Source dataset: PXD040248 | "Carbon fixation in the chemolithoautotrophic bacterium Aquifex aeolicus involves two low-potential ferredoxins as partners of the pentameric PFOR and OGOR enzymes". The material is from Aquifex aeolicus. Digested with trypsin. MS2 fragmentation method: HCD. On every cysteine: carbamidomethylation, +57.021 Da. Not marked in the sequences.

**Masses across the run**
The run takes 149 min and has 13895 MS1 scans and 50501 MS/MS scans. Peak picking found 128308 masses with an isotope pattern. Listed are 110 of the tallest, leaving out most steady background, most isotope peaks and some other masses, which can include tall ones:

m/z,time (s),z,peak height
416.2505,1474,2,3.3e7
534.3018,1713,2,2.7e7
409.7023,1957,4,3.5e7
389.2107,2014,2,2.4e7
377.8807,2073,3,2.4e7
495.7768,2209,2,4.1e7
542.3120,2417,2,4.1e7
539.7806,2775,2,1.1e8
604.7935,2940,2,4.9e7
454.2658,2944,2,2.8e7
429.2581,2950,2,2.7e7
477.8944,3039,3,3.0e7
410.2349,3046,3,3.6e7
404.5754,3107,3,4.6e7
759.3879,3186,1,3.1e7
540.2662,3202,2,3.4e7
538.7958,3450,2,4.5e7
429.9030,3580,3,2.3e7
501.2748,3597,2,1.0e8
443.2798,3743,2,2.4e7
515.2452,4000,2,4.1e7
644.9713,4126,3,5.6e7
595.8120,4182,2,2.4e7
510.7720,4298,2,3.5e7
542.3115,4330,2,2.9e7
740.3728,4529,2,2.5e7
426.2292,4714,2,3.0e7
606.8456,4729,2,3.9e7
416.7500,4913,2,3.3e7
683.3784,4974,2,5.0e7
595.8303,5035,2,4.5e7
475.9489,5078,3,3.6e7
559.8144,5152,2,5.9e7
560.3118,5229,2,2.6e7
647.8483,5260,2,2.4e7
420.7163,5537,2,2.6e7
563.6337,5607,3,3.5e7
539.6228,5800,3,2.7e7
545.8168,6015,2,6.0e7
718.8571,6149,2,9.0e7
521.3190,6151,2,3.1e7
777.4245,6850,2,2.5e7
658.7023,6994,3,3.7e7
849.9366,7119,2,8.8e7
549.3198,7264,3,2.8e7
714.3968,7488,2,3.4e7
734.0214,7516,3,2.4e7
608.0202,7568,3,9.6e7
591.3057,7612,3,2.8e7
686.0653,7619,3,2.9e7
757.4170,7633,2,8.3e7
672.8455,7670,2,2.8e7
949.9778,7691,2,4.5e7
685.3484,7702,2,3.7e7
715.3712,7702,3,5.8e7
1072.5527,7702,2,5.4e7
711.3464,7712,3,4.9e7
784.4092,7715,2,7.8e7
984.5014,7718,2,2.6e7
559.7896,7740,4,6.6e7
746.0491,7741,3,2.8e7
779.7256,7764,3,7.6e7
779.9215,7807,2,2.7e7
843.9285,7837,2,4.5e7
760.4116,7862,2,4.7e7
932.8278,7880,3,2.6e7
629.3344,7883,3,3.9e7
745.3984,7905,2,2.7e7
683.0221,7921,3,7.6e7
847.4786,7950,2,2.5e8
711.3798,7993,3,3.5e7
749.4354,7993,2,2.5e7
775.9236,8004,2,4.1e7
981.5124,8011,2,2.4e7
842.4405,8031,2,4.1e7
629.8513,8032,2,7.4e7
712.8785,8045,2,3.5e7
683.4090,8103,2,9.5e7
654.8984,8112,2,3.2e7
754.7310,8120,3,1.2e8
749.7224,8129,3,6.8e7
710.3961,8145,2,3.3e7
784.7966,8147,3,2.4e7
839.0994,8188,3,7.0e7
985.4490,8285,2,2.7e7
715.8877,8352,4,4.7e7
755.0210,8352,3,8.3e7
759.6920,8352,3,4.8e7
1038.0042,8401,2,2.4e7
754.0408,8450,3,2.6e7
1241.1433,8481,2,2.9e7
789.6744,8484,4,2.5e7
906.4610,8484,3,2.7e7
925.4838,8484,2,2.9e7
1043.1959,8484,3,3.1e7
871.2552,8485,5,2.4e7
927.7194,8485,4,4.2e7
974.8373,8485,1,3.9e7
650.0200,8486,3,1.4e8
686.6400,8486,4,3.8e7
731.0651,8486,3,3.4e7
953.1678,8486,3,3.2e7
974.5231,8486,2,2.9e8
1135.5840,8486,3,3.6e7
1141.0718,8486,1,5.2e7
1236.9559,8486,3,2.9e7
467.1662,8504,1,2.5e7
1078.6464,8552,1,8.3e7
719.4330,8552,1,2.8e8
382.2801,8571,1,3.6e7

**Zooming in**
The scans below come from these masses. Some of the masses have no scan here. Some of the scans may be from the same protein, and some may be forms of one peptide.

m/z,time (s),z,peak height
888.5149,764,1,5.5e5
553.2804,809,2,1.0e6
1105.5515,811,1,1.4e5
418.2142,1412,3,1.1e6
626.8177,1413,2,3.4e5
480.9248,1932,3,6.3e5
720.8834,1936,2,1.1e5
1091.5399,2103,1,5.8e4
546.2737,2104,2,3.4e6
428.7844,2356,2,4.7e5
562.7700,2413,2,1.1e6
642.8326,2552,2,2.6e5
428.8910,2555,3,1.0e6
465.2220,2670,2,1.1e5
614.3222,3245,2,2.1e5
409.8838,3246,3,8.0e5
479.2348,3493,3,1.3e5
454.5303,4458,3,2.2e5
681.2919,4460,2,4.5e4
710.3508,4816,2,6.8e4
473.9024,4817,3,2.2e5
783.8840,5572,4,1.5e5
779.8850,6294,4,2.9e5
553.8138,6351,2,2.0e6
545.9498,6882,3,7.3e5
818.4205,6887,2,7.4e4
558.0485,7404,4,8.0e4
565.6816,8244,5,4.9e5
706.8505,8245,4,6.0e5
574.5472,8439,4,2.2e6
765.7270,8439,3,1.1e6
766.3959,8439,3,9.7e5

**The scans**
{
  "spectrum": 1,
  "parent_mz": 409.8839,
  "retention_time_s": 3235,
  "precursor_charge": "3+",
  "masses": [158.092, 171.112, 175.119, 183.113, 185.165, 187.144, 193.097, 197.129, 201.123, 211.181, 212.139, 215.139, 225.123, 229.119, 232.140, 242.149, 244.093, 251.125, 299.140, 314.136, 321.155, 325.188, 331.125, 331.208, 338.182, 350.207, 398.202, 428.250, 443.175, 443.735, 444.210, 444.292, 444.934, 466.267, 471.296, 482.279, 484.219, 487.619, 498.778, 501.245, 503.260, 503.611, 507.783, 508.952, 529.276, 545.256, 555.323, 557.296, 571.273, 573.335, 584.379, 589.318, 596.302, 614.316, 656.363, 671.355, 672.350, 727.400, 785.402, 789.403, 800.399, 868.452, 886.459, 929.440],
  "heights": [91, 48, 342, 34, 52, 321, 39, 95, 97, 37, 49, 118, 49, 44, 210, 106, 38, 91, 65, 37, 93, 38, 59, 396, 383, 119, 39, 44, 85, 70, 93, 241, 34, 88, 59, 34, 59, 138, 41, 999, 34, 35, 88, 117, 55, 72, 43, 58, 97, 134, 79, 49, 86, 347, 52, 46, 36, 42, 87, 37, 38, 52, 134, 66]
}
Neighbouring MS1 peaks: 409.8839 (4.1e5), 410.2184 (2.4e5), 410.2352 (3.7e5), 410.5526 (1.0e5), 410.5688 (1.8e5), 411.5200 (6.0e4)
Top candidate: GLKEEGIYYR 0.99
Assignments: y(1)-NH3 (158.092), b(2) (171.112), y(1) (175.119), y(3)++ (251.125), y(2)-NH3 (321.155), y(2) (338.182), b(4) (428.250), internal KEEG (444.210), y(3)-NH3 (484.219), y(3) (501.245), y(8)++ (529.276), b(5) (557.296), b(6)-H2O (596.302), b(6) (614.316), y(5) (671.355), b(7) (727.400), y(6) (800.399), y(7) (929.440)
Probably co-isolated: TLKPSEELVGR (3+), giving b(2) (215.139), y(2) (232.140), y(3) (331.208), y(4) (444.292), y(5) (573.335), b(6) (656.363), b(7) (785.402), y(8) (886.459)

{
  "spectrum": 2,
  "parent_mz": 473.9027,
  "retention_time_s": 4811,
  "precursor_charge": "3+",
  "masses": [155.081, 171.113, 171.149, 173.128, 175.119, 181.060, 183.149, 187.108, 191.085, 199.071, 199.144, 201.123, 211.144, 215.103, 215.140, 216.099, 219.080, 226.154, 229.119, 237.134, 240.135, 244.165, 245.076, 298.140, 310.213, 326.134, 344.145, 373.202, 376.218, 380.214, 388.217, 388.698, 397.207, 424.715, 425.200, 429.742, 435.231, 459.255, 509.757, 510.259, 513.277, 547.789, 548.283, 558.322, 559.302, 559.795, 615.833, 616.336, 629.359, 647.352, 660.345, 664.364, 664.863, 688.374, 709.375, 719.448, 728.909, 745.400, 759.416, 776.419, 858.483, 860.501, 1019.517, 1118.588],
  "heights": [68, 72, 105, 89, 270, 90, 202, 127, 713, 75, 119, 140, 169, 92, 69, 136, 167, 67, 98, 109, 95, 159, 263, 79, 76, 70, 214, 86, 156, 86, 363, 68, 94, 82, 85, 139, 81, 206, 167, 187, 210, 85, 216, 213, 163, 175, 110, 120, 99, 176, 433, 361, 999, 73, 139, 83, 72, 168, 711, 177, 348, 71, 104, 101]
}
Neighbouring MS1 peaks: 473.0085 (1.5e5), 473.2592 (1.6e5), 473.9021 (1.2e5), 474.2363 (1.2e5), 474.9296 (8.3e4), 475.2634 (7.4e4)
Top candidate: SMEDVVVFHAGTK 0.99
Assignments: a(2) (191.085), b(2) (219.080), internal EDV-H2O (326.134), internal EDV (344.145), y(4) (376.218), y(7)++ (380.214), y(8)++ (429.742), y(5) (513.277), y(6) (660.345), y(7) (759.416), y(8) (858.483)

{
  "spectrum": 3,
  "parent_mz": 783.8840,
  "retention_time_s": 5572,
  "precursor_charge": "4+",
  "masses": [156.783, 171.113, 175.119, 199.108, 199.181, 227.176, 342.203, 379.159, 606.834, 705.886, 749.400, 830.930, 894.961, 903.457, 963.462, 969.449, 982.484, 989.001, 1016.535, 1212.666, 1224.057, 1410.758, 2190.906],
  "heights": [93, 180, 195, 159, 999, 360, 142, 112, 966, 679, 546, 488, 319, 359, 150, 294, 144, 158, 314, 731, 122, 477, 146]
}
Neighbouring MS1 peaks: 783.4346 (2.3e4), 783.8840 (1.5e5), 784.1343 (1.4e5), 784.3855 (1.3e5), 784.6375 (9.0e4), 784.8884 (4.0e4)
Top candidate: LLDEDKGPNTGGM(+15.99)GAYSPTPVINEEVEKR 0.90
Assignments: internal PT-CO (171.113), y(1) (175.119), internal PT (199.108), a(2) (199.181), b(2) (227.176), b(3) (342.203), internal GAYS (379.159), y(10)++ (606.834), y(12)++ (705.886), y(13)++ (749.400), y(14)++ (830.930), y(16)++ (894.961), y(7) (903.457), y(27)+++ (969.449), b(9) (982.484), y(8) (1016.535), y(10) (1212.666), y(12) (1410.758)

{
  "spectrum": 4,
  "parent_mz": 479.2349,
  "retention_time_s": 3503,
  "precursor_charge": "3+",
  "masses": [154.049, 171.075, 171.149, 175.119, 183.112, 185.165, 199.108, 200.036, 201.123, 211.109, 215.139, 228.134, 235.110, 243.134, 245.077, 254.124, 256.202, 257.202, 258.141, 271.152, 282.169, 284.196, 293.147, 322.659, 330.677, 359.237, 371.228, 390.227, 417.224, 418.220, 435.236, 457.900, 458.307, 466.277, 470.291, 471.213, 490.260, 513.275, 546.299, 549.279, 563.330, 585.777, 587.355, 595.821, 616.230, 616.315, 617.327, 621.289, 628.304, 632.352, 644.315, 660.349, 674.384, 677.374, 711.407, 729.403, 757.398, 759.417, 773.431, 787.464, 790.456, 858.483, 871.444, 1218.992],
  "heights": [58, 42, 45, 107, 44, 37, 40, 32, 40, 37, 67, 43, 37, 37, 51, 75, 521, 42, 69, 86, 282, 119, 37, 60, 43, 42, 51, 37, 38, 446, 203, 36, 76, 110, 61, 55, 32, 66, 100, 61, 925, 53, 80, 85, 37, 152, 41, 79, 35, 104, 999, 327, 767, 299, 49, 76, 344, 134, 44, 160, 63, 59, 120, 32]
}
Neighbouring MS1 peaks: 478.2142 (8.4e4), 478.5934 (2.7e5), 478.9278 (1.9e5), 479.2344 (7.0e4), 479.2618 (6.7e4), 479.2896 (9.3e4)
Against scan 2, the neutral mass is about 16.00 Da heavier. The peaks in common include that scan's y(5), y(6), y(7) and y(8).
Top candidate: SM(+15.99)EDVVVFHAGTK 0.90
Assignments: b(2)-CH4SO (171.075), y(6)++ (330.677), prec-CH4SO+++ (457.900), y(5) (513.275), y(6) (660.349), y(7) (759.417), y(8) (858.483)
Probably co-isolated: NRFPELNPYRK (3+), giving b(2) (271.152), b(3) (418.220), y(3) (466.277), y(4) (563.330), b(5) (644.315), y(5) (677.374), b(6) (757.398), y(6) (790.456), b(7) (871.444)

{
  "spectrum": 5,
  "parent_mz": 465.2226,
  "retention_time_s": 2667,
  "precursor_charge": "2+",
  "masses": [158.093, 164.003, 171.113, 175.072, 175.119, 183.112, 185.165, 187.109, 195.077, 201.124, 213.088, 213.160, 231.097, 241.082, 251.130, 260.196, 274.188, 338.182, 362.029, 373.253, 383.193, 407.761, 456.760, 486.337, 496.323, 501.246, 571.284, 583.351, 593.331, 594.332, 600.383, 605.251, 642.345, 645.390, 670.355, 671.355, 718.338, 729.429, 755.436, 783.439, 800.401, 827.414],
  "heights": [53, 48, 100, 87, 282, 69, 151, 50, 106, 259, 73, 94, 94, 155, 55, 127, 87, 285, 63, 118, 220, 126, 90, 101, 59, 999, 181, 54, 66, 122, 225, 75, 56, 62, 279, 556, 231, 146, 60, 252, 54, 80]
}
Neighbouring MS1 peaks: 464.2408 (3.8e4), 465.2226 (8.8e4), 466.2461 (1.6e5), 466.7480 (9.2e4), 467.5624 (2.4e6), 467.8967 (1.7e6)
Relative to scan 1, the neutral mass is about 298.20 Da lighter. The peaks in common include scan 1's y(1), y(2), y(3), y(5) and y(6).
Top candidate: EEGIYYR 0.99
Assignments: y(1)-NH3 (158.093), y(1) (175.119), a(2) (231.097), b(2)-H2O (241.082), y(2) (338.182), y(3) (501.246), y(5) (671.355), y(6) (800.401)

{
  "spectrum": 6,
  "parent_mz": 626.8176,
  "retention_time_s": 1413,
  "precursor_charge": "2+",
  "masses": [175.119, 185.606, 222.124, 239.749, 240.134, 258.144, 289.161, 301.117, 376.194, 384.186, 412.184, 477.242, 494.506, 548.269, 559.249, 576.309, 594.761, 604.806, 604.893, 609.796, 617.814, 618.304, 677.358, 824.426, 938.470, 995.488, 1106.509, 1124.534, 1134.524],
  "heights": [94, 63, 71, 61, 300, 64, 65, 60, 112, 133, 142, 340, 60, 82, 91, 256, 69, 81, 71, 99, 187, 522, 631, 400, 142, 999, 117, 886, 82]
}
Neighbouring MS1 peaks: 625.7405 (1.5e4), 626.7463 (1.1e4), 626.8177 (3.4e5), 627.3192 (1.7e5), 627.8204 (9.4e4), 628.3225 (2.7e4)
Top candidate: KEGNFTVTSGGR 0.99
Assignments: y(1) (175.119), b(2)-H2O (240.134), b(2) (258.144), y(3) (289.161), internal EGN (301.117), y(4) (376.194), b(4)-NH3 (412.184), y(5) (477.242), b(5)-NH3 (559.249), y(6) (576.309), prec-H2O++ (617.814), prec-NH3++ (618.304), y(7) (677.358), y(8) (824.426), y(9) (938.470), y(10) (995.488), y(11) (1124.534)

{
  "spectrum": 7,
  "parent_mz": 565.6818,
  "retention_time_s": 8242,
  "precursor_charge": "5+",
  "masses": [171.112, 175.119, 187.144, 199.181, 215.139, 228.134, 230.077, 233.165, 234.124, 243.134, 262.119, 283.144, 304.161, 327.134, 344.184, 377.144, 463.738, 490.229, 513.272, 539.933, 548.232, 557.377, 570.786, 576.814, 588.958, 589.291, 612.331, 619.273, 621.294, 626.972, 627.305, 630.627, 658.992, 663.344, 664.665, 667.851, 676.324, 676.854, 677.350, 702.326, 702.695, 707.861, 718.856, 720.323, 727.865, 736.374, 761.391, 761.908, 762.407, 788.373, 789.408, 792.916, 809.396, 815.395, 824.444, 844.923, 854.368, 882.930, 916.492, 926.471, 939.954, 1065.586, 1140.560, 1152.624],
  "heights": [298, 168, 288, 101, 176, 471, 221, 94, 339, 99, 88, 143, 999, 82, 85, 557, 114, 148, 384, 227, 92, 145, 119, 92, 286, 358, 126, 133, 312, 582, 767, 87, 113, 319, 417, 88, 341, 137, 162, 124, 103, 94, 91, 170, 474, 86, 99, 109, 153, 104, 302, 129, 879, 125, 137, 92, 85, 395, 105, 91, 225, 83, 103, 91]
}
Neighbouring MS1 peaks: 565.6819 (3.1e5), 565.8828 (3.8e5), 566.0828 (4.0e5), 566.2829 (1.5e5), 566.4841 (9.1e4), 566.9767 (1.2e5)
Top candidate: NDFLETLLNFYEGKDVHIKEDER 0.99
Assignments: y(1) (175.119), internal TL-CO (187.144), internal TL (215.139), b(2) (230.077), internal NF-CO (234.124), internal LE (243.134), internal NF (262.119), y(2) (304.161), internal LET (344.184), b(3) (377.144), y(7)++ (463.738), b(4) (490.229), y(8)++ (513.272), y(13)+++ (539.933), y(4) (548.232), y(9)++ (570.786), y(14)+++ (588.958), y(14)+++ M+1 (589.291), b(5) (619.273), y(15)+++ (626.972), y(15)+++ M+1 (627.305), y(11)++ (663.344), y(16)+++ (664.665), y(5) (676.324), y(12)-H2O++ (718.856), b(6) (720.323), y(12)++ (727.865), y(6) (789.408), y(13)++ (809.396), b(7)-H2O (815.395), y(14)++ (882.930), y(7) (926.471), y(15)++ (939.954), y(9) (1140.560)
Probably co-isolated: GLGLEASGALFHFFVK (3+), giving b(2) (171.112), b(3) (228.134), y(6) (824.444), y(9) (1065.586), y(10) (1152.624)

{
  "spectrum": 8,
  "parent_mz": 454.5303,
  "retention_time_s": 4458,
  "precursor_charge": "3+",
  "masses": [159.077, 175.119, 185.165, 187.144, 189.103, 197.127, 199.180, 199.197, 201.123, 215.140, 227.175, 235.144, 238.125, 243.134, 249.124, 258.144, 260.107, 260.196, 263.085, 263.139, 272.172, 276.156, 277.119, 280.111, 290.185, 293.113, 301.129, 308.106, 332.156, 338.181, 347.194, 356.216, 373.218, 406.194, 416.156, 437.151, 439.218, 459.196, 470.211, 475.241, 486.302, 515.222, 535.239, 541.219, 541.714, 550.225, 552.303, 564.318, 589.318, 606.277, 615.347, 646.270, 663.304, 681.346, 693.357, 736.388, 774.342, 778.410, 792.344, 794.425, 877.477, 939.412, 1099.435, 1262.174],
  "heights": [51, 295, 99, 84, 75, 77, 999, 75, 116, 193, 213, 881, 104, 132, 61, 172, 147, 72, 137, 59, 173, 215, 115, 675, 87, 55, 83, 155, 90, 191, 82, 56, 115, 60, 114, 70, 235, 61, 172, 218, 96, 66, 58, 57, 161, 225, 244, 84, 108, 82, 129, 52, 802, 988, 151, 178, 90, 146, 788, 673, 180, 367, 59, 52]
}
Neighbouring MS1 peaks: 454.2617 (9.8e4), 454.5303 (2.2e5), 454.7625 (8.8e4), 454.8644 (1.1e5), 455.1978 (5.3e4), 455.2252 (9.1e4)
Top candidate: YVCFEGMHYR 0.99
Assignments: y(1) (175.119), a(2) (235.144), y(3)++ (238.125), b(2) (263.139), y(5)++ (332.156), y(2) (338.181), internal CFE (437.151), y(7)++ (470.211), y(3) (475.241), y(8)-H2O++ (541.219), y(8)-NH3++ (541.714), y(8)++ (550.225), y(4) (606.277), y(5)-NH3 (646.270), y(5) (663.304), y(6)-H2O (774.342), y(6) (792.344), y(7) (939.412), y(8) (1099.435)

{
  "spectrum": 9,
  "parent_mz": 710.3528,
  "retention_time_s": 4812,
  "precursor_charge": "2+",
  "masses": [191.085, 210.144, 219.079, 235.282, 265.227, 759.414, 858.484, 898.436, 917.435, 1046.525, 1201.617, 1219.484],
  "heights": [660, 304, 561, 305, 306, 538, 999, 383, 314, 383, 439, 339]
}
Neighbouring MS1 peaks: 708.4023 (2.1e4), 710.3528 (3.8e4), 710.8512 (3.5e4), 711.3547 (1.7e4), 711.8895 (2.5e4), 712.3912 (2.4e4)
The same neutral mass as scan 2, in a different charge state and at about the same time. Shared peaks include that scan's b(2), y(7) and y(8).
Top candidate: SMEDVVVFHAGTK 0.90
Assignments: a(2) (191.085), b(2) (219.079), y(7) (759.414), y(8) (858.484), y(11) (1201.617)

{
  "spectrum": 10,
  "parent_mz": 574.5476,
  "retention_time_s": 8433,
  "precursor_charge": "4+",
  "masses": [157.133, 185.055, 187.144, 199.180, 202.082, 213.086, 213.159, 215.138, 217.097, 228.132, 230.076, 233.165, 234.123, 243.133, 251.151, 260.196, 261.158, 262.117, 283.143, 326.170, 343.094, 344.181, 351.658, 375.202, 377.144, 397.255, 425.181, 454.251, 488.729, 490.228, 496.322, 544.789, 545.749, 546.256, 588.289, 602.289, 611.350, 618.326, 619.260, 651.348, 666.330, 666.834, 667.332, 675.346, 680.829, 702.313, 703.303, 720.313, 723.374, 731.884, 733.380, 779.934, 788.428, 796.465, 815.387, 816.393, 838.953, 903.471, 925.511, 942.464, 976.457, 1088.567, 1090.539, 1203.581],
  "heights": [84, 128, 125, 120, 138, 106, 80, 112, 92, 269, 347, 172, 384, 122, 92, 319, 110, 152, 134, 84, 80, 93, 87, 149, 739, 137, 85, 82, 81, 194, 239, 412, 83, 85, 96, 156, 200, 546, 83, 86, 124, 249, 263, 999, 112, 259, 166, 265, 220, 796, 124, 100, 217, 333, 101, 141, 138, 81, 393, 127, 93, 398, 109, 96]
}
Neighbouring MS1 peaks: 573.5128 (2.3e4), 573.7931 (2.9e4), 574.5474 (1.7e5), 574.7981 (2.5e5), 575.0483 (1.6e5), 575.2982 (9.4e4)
Against scan 7, the neutral mass is about 529.21 Da lighter. The peaks in common include that scan's b(2), b(3), b(4) and b(6). Moved by the same mass, divided by the ion's charge: that scan's y(6) to 260.196 (y(2) here), y(7) to 397.255 (y(3) here), y(9) to 611.350 (y(5) here), y(13)++ to 544.789 (y(9)++ here), y(14)++ to 618.326 (y(10)++ here).
Top candidate: NDFLETLLNFYEGKDVHIK 0.99
Assignments: internal TL-CO (187.144), a(2) (202.082), internal TL (215.138), internal LN (228.132), b(2) (230.076), internal FL-CO (233.165), internal NF-CO (234.123), internal LE (243.133), internal HI (251.151), y(2) (260.196), internal FL (261.158), internal NF (262.117), internal LET-H2O (326.170), internal LET (344.181), internal LNF (375.202), b(3) (377.144), y(3) (397.255), internal NFY (425.181), y(8)-H2O++ (454.251), b(4) (490.228), y(4) (496.322), y(9)++ (544.789), y(5) (611.350), y(10)++ (618.326), y(11)-NH3++ (666.834), y(11)-NH3++ M+1 (667.332), y(11)++ (675.346), b(6)-H2O (702.313), b(6) (720.313), y(12)-NH3++ (723.374), y(12)++ (731.884), y(13)++ (788.428), y(7) (796.465), b(7)-H2O (815.387), y(14)++ (838.953), y(15)++ (903.471), y(8) (925.511), y(9) (1088.567)

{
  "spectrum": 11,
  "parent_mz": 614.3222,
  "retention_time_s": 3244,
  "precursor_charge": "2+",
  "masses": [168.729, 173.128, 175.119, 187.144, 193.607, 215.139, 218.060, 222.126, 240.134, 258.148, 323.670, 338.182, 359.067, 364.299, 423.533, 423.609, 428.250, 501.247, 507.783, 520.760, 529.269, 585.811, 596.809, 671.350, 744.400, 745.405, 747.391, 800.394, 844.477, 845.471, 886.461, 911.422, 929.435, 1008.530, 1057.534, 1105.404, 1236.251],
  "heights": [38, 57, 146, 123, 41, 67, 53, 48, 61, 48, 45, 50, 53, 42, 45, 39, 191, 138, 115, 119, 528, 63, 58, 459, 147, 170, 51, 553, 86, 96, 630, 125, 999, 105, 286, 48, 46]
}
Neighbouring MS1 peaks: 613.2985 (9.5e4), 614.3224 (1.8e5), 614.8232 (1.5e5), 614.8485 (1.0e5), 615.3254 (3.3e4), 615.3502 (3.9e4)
Same neutral mass as scan 1, at another charge and at about the same time. Shared peaks include scan 1's b(4), y(1), y(2), y(3), y(5), y(6), y(7) and y(8)++.
Top candidate: GLKEEGIYYR 0.99
Assignments: y(1) (175.119), y(2) (338.182), b(4) (428.250), y(3) (501.247), y(8)-NH3++ (520.760), y(8)++ (529.269), y(9)++ (585.811), y(5) (671.350), y(6) (800.394), y(7)-H2O (911.422), y(7) (929.435), y(8) (1057.534)

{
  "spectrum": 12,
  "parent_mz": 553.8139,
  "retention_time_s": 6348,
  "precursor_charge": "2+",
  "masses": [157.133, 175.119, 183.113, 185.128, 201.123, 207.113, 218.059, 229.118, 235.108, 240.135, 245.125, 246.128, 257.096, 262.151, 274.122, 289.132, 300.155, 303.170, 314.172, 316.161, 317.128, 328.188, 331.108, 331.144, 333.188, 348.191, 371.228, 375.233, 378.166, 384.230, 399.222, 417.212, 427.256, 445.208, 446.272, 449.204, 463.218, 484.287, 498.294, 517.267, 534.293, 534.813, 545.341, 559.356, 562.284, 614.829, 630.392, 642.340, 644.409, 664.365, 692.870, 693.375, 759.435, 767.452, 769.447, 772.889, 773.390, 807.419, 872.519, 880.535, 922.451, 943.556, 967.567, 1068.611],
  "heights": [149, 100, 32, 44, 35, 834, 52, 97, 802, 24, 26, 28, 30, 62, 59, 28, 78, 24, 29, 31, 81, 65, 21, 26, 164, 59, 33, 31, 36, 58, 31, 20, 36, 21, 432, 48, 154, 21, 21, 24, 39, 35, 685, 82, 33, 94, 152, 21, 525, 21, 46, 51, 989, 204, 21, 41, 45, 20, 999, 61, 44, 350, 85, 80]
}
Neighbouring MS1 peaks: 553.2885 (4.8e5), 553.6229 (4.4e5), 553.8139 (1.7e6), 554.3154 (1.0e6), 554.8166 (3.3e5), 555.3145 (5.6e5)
Top candidate: YALDVVLASR 0.99
Assignments: internal AL-CO (157.133), y(1) (175.119), internal AL (185.128), internal LD-CO (201.123), a(2) (207.113), internal LD (229.118), b(2) (235.108), y(2)-NH3 (245.125), y(2) (262.151), internal ALD (300.155), internal DVV (314.172), y(3)-NH3 (316.161), internal LDV (328.188), y(3) (333.188), b(3) (348.191), internal VLAS (371.228), internal ALDV (399.222), internal LDVV (427.256), b(4)-H2O (445.208), y(4) (446.272), b(4) (463.218), a(5) (534.293), y(5) (545.341), b(5) (562.284), y(6) (644.409), y(7) (759.435), y(8) (872.519), y(9) (943.556)
Probably co-isolated: ICGVCTSIHALASLR (3+), giving b(2) (274.122), b(3) (331.144), y(3) (375.233), y(5) (559.356), y(6) (630.392), y(7) (767.452), y(8) (880.535), y(9) (967.567), y(10) (1068.611)

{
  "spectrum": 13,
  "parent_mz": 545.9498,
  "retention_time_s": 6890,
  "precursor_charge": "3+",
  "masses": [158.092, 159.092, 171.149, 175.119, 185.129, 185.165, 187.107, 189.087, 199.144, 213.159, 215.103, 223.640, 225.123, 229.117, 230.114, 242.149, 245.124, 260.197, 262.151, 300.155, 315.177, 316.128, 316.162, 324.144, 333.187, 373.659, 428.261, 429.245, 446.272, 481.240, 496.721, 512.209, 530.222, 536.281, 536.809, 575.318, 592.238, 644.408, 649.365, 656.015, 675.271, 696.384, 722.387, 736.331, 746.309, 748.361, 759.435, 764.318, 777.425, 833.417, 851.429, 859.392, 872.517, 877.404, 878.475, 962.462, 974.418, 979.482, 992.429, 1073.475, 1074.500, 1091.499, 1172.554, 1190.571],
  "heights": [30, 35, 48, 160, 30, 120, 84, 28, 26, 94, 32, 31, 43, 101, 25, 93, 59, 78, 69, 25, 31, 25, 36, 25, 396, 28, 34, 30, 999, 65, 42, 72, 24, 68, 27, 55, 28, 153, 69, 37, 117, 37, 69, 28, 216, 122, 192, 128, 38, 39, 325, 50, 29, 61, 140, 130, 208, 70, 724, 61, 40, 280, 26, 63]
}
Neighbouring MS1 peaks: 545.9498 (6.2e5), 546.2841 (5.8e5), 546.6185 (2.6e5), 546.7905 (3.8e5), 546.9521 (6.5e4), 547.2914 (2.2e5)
Against scan 12, this peptide measures about 529.21 Da heavier. The peaks in common include that scan's y(1), y(2), y(3), y(4), y(6), y(7) and y(8). Moved by the same mass: scan 12's b(2) to 764.318 (b(6) here), b(3) to 877.404 (b(7) here), b(4) to 992.429 (b(8) here), b(5) to 1091.499 (b(9) here).
Top candidate: EDERYALDVVLASR 0.99
Assignments: y(1)-NH3 (158.092), internal VV-CO (171.149), y(1) (175.119), internal AL (185.129), internal VL-CO (185.165), internal DV-CO (187.107), internal VV (199.144), internal VL (213.159), internal DV (215.103), y(4)++ (223.640), internal LD (229.117), y(2)-NH3 (245.124), y(2) (262.151), internal ALD (300.155), y(3)-H2O (315.177), y(3)-NH3 (316.162), y(3) (333.187), b(6)-H2O++ (373.659), y(4)-H2O (428.261), y(4)-NH3 (429.245), y(4) (446.272), b(8)++ (496.721), b(4)-H2O (512.209), b(4) (530.222), y(6) (644.408), b(5)-H2O (675.271), y(12)++ (696.384), b(6)-H2O (746.309), y(7) (759.435), b(6) (764.318), b(7)-H2O (859.392), y(8) (872.517), b(7) (877.404), b(8)-H2O (974.418), b(8) (992.429), b(9) (1091.499), b(10)-H2O (1172.554), b(10) (1190.571)
Probably co-isolated: LQEFWELK (2+), giving b(2) (242.149), y(2) (260.197), y(4) (575.318), y(5) (722.387), y(6) (851.429), y(7) (979.482)

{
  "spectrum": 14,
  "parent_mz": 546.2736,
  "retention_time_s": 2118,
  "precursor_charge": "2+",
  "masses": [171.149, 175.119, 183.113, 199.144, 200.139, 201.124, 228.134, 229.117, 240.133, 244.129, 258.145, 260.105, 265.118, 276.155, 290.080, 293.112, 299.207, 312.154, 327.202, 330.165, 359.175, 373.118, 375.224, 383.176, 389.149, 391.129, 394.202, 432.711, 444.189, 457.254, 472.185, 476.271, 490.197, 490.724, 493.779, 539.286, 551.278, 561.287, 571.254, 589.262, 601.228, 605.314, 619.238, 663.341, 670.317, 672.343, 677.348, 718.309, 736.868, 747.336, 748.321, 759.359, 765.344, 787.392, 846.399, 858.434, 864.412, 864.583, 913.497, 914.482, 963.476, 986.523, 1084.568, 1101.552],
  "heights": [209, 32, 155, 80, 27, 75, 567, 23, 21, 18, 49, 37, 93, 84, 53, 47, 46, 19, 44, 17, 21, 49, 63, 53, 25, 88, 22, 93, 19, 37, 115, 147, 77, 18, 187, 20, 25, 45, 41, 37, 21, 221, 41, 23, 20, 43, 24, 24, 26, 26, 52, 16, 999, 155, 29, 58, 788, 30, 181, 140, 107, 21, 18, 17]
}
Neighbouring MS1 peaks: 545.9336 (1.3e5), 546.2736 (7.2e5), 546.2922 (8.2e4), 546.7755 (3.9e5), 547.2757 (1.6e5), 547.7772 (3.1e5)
Top candidate: GAVVCETVEK 0.99
Assignments: internal VV-CO (171.149), internal TV-H2O (183.113), internal VV (199.144), a(3) (200.139), internal TV (201.124), b(3) (228.134), internal VE (229.117), y(2)-H2O (258.145), internal VC (260.105), y(2) (276.155), internal CE (290.080), a(4) (299.207), internal ETV-H2O (312.154), b(4) (327.202), internal ETV (330.165), internal VVC (359.175), internal CET-H2O (373.118), y(3) (375.224), y(6)++ (383.176), internal VCE (389.149), internal CET (391.129), y(7)++ (432.711), y(4) (476.271), internal VCET (490.197), y(5) (605.314), y(6)-H2O (747.336), y(6)-NH3 (748.321), y(6) (765.344), y(7)-H2O (846.399), y(7) (864.412), y(8) (963.476)

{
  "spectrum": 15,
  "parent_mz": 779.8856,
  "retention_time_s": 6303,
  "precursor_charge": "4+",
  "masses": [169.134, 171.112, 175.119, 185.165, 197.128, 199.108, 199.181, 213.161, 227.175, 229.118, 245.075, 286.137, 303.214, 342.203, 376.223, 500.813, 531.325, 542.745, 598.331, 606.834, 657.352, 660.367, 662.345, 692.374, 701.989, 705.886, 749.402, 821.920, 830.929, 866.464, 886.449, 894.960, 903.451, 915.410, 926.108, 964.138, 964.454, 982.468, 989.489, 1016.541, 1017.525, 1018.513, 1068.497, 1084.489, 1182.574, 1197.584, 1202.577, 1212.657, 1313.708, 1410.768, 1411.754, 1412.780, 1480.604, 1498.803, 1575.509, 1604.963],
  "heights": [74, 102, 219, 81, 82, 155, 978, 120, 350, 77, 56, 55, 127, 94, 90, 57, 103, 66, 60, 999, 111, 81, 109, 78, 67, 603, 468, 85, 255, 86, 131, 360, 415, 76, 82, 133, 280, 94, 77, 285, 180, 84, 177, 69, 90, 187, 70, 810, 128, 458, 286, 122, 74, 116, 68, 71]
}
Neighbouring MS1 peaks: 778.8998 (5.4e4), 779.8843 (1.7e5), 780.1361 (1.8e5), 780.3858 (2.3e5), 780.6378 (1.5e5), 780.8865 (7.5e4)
Relative to scan 3, this peptide measures about 15.99 Da lighter. The peaks in common include that scan's y(8), y(10), y(10)++, y(12), y(12)++, y(13)++, y(14)++ and y(16)++. Moved by the same mass, divided by the ion's charge: scan 3's y(27)+++ to 964.138.
Top candidate: LLDEDKGPNTGGMGAYSPTPVINEEVEKR 0.99
Assignments: internal PV-CO (169.134), internal PT-CO (171.112), y(1) (175.119), internal VI-CO (185.165), internal PV (197.128), internal PT (199.108), a(2) (199.181), internal VI (213.161), b(2) (227.175), internal LD (229.118), internal DE (245.075), y(2) (303.214), b(3) (342.203), y(4) (531.325), y(10)-NH3++ (598.331), y(10)++ (606.834), y(11)++ (657.352), y(5) (660.367), y(12)++ (705.886), y(13)++ (749.402), y(14)-H2O++ (821.920), y(14)++ (830.929), y(15)++ (866.464), y(16)-NH3++ (886.449), y(16)++ (894.960), y(7) (903.451), y(27)+++ (964.138), b(9) (982.468), y(8) (1016.541), b(12) (1197.584), y(10) (1212.657), y(11) (1313.708), y(12) (1410.768)

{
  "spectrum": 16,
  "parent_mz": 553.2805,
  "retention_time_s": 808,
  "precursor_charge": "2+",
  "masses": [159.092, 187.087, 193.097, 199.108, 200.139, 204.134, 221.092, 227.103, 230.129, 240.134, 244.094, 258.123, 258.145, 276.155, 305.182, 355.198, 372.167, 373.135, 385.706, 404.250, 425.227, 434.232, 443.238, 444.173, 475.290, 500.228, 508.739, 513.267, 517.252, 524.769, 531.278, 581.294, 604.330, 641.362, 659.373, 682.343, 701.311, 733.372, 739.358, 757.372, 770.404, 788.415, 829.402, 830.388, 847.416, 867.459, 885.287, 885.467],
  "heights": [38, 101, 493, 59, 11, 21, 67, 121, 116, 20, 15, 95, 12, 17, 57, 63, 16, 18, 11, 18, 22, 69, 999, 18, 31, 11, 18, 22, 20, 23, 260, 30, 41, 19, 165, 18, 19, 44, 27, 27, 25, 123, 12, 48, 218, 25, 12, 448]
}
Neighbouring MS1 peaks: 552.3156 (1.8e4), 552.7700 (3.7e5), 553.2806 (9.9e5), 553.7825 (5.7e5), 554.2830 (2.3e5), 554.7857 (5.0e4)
Top candidate: GYPEKPETGK 0.99
Assignments: a(2) (193.097), internal PE-CO (199.108), y(2) (204.134), b(2) (221.092), internal PE (227.103), internal EK-H2O (240.134), internal EK (258.145), y(3) (305.182), internal PEK (355.198), y(7)-H2O++ (385.706), y(8)++ (443.238), y(5)-H2O (513.267), y(9)++ (524.769), y(5) (531.278), internal PEKPE (581.294), y(6)-H2O (641.362), y(6) (659.373), internal PEKPET (682.343), y(7)-H2O (770.404), y(7) (788.415), y(8)-H2O (867.459), y(8) (885.467)

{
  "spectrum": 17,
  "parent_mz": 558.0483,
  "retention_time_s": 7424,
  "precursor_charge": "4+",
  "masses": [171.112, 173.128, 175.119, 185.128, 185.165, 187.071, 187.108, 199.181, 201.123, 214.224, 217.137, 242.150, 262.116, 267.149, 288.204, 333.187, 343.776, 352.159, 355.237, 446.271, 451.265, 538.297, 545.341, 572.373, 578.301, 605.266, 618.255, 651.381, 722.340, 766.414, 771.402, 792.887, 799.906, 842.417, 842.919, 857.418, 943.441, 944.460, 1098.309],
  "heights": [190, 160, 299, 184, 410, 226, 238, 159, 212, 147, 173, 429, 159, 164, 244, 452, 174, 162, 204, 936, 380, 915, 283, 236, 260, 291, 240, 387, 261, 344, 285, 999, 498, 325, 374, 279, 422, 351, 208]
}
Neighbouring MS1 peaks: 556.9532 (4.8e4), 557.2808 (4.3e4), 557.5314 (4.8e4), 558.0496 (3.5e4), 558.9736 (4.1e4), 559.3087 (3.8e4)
Top candidate: DVHIKEDERYALDVVLASR as its M+1 isotope 0.90
Assignments: y(1) (175.119), a(2) (187.108), y(3) (333.187), b(3) (352.159), y(4) (446.271), y(5) (545.341), b(13)++ (792.887), b(14)++ (842.417), b(14)++ M+1 (842.919)

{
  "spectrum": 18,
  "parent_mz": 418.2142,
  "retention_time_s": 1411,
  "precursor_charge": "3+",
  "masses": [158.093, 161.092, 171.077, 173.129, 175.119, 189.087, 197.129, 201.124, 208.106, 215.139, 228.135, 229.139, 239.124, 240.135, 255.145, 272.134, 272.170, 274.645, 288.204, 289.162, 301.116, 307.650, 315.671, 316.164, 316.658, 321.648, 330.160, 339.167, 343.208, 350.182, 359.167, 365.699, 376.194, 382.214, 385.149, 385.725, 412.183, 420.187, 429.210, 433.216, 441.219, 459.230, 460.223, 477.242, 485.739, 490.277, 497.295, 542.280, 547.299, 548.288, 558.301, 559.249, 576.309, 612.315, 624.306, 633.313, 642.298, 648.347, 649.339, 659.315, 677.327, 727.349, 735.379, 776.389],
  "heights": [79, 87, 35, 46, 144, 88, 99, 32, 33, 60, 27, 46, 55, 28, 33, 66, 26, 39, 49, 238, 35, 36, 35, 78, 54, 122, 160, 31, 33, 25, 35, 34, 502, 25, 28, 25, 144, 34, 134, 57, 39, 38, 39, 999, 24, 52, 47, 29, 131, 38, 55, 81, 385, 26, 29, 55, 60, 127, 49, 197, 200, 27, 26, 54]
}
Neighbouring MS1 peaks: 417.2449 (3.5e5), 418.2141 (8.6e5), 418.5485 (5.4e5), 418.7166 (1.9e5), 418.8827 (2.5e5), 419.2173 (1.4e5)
Same neutral mass as scan 6, in a different charge state and at about the same time. The peaks in common include that scan's y(1), y(3), y(4), y(5) and y(6).
Top candidate: KEGNFTVTSGGR 0.99
Assignments: y(1)-NH3 (158.093), internal TS-CO (161.092), internal TS-H2O (171.077), internal TV-CO (173.129), y(1) (175.119), internal TS (189.087), internal TV (201.124), y(5)++ (239.124), b(2)-H2O (240.135), y(3)-NH3 (272.134), y(3) (289.162), internal EGN (301.116), b(6)-H2O++ (330.160), b(6)++ (339.167), y(4)-NH3 (359.167), y(4) (376.194), b(4)-NH3 (412.183), internal GNFT (420.187), b(4) (429.210), y(5)-H2O (459.230), y(5) (477.242), y(6)-H2O (558.301), b(5)-NH3 (559.249), y(6) (576.309), b(6)-H2O (659.315), b(6) (677.327), b(7) (776.389)

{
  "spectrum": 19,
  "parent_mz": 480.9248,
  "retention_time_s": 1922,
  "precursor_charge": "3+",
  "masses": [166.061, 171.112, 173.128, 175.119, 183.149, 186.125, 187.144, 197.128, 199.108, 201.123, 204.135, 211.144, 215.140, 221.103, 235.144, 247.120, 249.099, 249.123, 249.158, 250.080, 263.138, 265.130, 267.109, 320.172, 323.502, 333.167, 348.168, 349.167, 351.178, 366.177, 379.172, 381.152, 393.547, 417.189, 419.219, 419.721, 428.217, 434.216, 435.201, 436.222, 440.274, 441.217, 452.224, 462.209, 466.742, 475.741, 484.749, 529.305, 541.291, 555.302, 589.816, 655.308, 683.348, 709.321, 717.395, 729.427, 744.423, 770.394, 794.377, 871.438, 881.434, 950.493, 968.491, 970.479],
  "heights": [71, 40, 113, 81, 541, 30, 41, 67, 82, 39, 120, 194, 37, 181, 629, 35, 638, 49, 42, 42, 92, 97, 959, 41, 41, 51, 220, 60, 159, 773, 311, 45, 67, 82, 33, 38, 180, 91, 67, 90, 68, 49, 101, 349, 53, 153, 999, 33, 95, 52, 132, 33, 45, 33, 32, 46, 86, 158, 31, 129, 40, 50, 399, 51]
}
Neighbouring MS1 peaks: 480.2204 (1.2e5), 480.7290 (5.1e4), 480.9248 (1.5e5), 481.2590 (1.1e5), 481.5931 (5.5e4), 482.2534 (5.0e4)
Top candidate: YVPLPTSQDHKR 0.99
Assignments: y(1) (175.119), a(2) (235.144), b(2) (263.138), internal QDH (381.152), y(10)+++ (393.547), y(7)++ (436.222), y(3) (440.274), y(8)-H2O++ (475.741), y(8)++ (484.749), y(9)++ (541.291), y(4) (555.302), y(10)++ (589.816), y(6) (770.394), y(7) (871.438), y(8) (968.491)

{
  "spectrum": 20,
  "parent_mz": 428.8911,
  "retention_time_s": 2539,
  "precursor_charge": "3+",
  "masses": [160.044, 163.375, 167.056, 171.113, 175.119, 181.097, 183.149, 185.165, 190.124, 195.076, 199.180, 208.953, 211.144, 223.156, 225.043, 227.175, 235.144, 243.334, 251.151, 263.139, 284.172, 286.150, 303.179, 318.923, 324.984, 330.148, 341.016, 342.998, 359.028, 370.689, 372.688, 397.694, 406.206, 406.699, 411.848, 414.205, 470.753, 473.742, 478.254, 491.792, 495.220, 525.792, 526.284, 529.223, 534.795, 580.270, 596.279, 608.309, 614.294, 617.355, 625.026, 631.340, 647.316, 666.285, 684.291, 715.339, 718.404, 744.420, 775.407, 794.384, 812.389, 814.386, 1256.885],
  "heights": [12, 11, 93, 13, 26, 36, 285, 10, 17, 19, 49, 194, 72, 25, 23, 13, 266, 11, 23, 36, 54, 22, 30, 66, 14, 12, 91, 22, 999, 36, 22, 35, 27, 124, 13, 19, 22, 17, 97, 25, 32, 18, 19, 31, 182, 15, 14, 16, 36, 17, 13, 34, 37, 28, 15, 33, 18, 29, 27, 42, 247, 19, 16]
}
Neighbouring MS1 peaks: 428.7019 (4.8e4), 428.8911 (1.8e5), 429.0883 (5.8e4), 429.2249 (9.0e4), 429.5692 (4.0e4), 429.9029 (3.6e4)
Compared with scan 19, this peptide measures about 156.10 Da lighter. Recurring here: scan 19's b(2). Shifted by that mass, divided by the ion's charge: that scan's y(3) to 284.172 (y(2) here), y(6) to 614.294 (y(5) here), y(7) to 715.339 (y(6) here), y(8) to 812.389 (y(7) here), y(8)++ to 406.699 (y(7)++ here).
Top candidate: YVPLPTSQDHK 0.99
Assignments: a(2) (235.144), b(2) (263.139), y(2) (284.172), y(7)-H2O++ (397.694), y(7)++ (406.699), internal PTSQD (529.223), y(5)-H2O (596.279), y(5) (614.294), internal PTSQDH (666.285), y(6) (715.339), y(7)-H2O (794.384), y(7) (812.389)

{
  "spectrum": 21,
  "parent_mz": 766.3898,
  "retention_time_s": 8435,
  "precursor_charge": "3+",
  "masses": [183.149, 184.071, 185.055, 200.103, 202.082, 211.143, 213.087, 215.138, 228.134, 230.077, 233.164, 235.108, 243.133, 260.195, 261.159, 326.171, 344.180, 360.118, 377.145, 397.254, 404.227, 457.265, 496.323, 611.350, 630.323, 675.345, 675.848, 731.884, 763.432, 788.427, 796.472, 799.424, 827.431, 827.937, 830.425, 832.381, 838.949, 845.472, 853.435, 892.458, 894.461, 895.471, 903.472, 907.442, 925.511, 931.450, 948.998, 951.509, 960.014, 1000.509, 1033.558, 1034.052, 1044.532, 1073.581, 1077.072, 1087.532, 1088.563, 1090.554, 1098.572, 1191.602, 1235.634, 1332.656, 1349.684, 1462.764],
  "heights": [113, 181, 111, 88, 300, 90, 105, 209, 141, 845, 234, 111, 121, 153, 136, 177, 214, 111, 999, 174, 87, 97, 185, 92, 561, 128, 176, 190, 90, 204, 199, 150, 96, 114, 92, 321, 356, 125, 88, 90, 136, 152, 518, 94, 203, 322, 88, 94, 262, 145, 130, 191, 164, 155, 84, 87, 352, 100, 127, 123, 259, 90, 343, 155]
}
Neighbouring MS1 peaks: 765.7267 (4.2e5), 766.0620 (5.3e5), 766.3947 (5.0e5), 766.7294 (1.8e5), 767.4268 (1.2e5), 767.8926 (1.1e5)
Top candidate: NDFLETLLNFYEGKDVHIK as its M+2 isotope 0.90
Assignments: a(2) (202.082), internal TL (215.138), internal LN (228.134), b(2) (230.077), internal FL-CO (233.164), internal LE (243.133), y(2) (260.195), internal FL (261.159), internal LET-H2O (326.171), internal LET (344.180), b(3)-NH3 (360.118), b(3) (377.145), y(3) (397.254), internal LETL (457.265), y(4) (496.323), y(5) (611.350), y(11)++ (675.345), y(11)++ M+1 (675.848), y(12)++ (731.884), y(13)++ (788.427), y(7) (796.472), y(14)-NH3++ (830.425), y(14)++ (838.949), y(15)-H2O++ (894.461), y(15)++ (903.472), y(8) (925.511), y(16)-NH3++ (951.509), y(16)++ (960.014), y(17)++ (1033.558), y(17)++ M+1 (1034.052), y(9) (1088.563), y(10) (1235.634), y(11)-NH3 (1332.656), y(11) (1349.684), y(12) (1462.764)

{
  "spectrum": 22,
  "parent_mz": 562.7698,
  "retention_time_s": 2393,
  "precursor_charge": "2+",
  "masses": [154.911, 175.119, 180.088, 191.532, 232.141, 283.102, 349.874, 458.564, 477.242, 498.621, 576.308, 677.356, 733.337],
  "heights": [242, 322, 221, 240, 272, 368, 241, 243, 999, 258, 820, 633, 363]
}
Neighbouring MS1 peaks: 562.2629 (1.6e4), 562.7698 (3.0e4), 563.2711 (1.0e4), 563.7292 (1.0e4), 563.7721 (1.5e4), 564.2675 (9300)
Against scan 6, this peptide measures about 128.10 Da lighter. Recurring here: scan 6's y(1), y(5), y(6) and y(7).
Top candidate: EGNFTVTSGGR 0.99
Assignments: y(1) (175.119), y(2) (232.141), b(3)-H2O (283.102), y(5) (477.242), y(6) (576.308), y(7) (677.356)

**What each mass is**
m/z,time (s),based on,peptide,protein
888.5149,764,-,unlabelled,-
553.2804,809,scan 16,GYPEKPETGK,purD
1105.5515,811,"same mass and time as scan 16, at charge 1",GYPEKPETGK,purD
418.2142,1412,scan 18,KEGNFTVTSGGR,purD
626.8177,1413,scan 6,KEGNFTVTSGGR,purD
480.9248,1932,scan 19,YVPLPTSQDHKR,purD
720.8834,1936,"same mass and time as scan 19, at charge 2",YVPLPTSQDHKR,purD
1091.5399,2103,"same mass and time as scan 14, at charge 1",GAVVCETVEK,purD
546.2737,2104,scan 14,GAVVCETVEK,purD
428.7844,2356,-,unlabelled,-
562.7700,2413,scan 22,EGNFTVTSGGR,purD
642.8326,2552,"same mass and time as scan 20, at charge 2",YVPLPTSQDHK,purD
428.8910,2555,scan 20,YVPLPTSQDHK,purD
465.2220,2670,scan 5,EEGIYYR,purD
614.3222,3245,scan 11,GLKEEGIYYR,purD
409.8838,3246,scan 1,GLKEEGIYYR,purD
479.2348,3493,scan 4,SM(+15.99)EDVVVFHAGTK,purD
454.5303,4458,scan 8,YVCFEGMHYR,purD
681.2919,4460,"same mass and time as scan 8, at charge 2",YVCFEGMHYR,purD
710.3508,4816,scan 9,SMEDVVVFHAGTK,purD
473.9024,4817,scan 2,SMEDVVVFHAGTK,purD
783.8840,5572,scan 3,LLDEDKGPNTGGM(+15.99)GAYSPTPVINEEVEKR,purD
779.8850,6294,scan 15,LLDEDKGPNTGGMGAYSPTPVINEEVEKR,purD
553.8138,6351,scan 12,YALDVVLASR,purD
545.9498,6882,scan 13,EDERYALDVVLASR,purD
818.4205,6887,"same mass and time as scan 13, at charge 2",EDERYALDVVLASR,purD
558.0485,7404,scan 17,DVHIKEDERYALDVVLASR as its M+1 isotope,purD
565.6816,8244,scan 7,NDFLETLLNFYEGKDVHIKEDER,purD
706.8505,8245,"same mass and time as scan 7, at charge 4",NDFLETLLNFYEGKDVHIKEDER,purD
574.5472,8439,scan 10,NDFLETLLNFYEGKDVHIK,purD
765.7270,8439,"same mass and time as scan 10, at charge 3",NDFLETLLNFYEGKDVHIK,purD
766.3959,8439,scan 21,NDFLETLLNFYEGKDVHIK as its M+2 isotope,purD

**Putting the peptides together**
- Scans 1, 2, 3, 4, 5, 6, 7, 8, 9, 10, 11, 12, 13, 14, 15, 16, 17, 18, 19, 20, 21 and 22: 16 peptides of Phosphoribosylamine--glycine ligase (purD, O66949). These scans cover residues 152-161, 204-244, 256-265, 302-344, 354-378 and 402-411 of its 424 residues.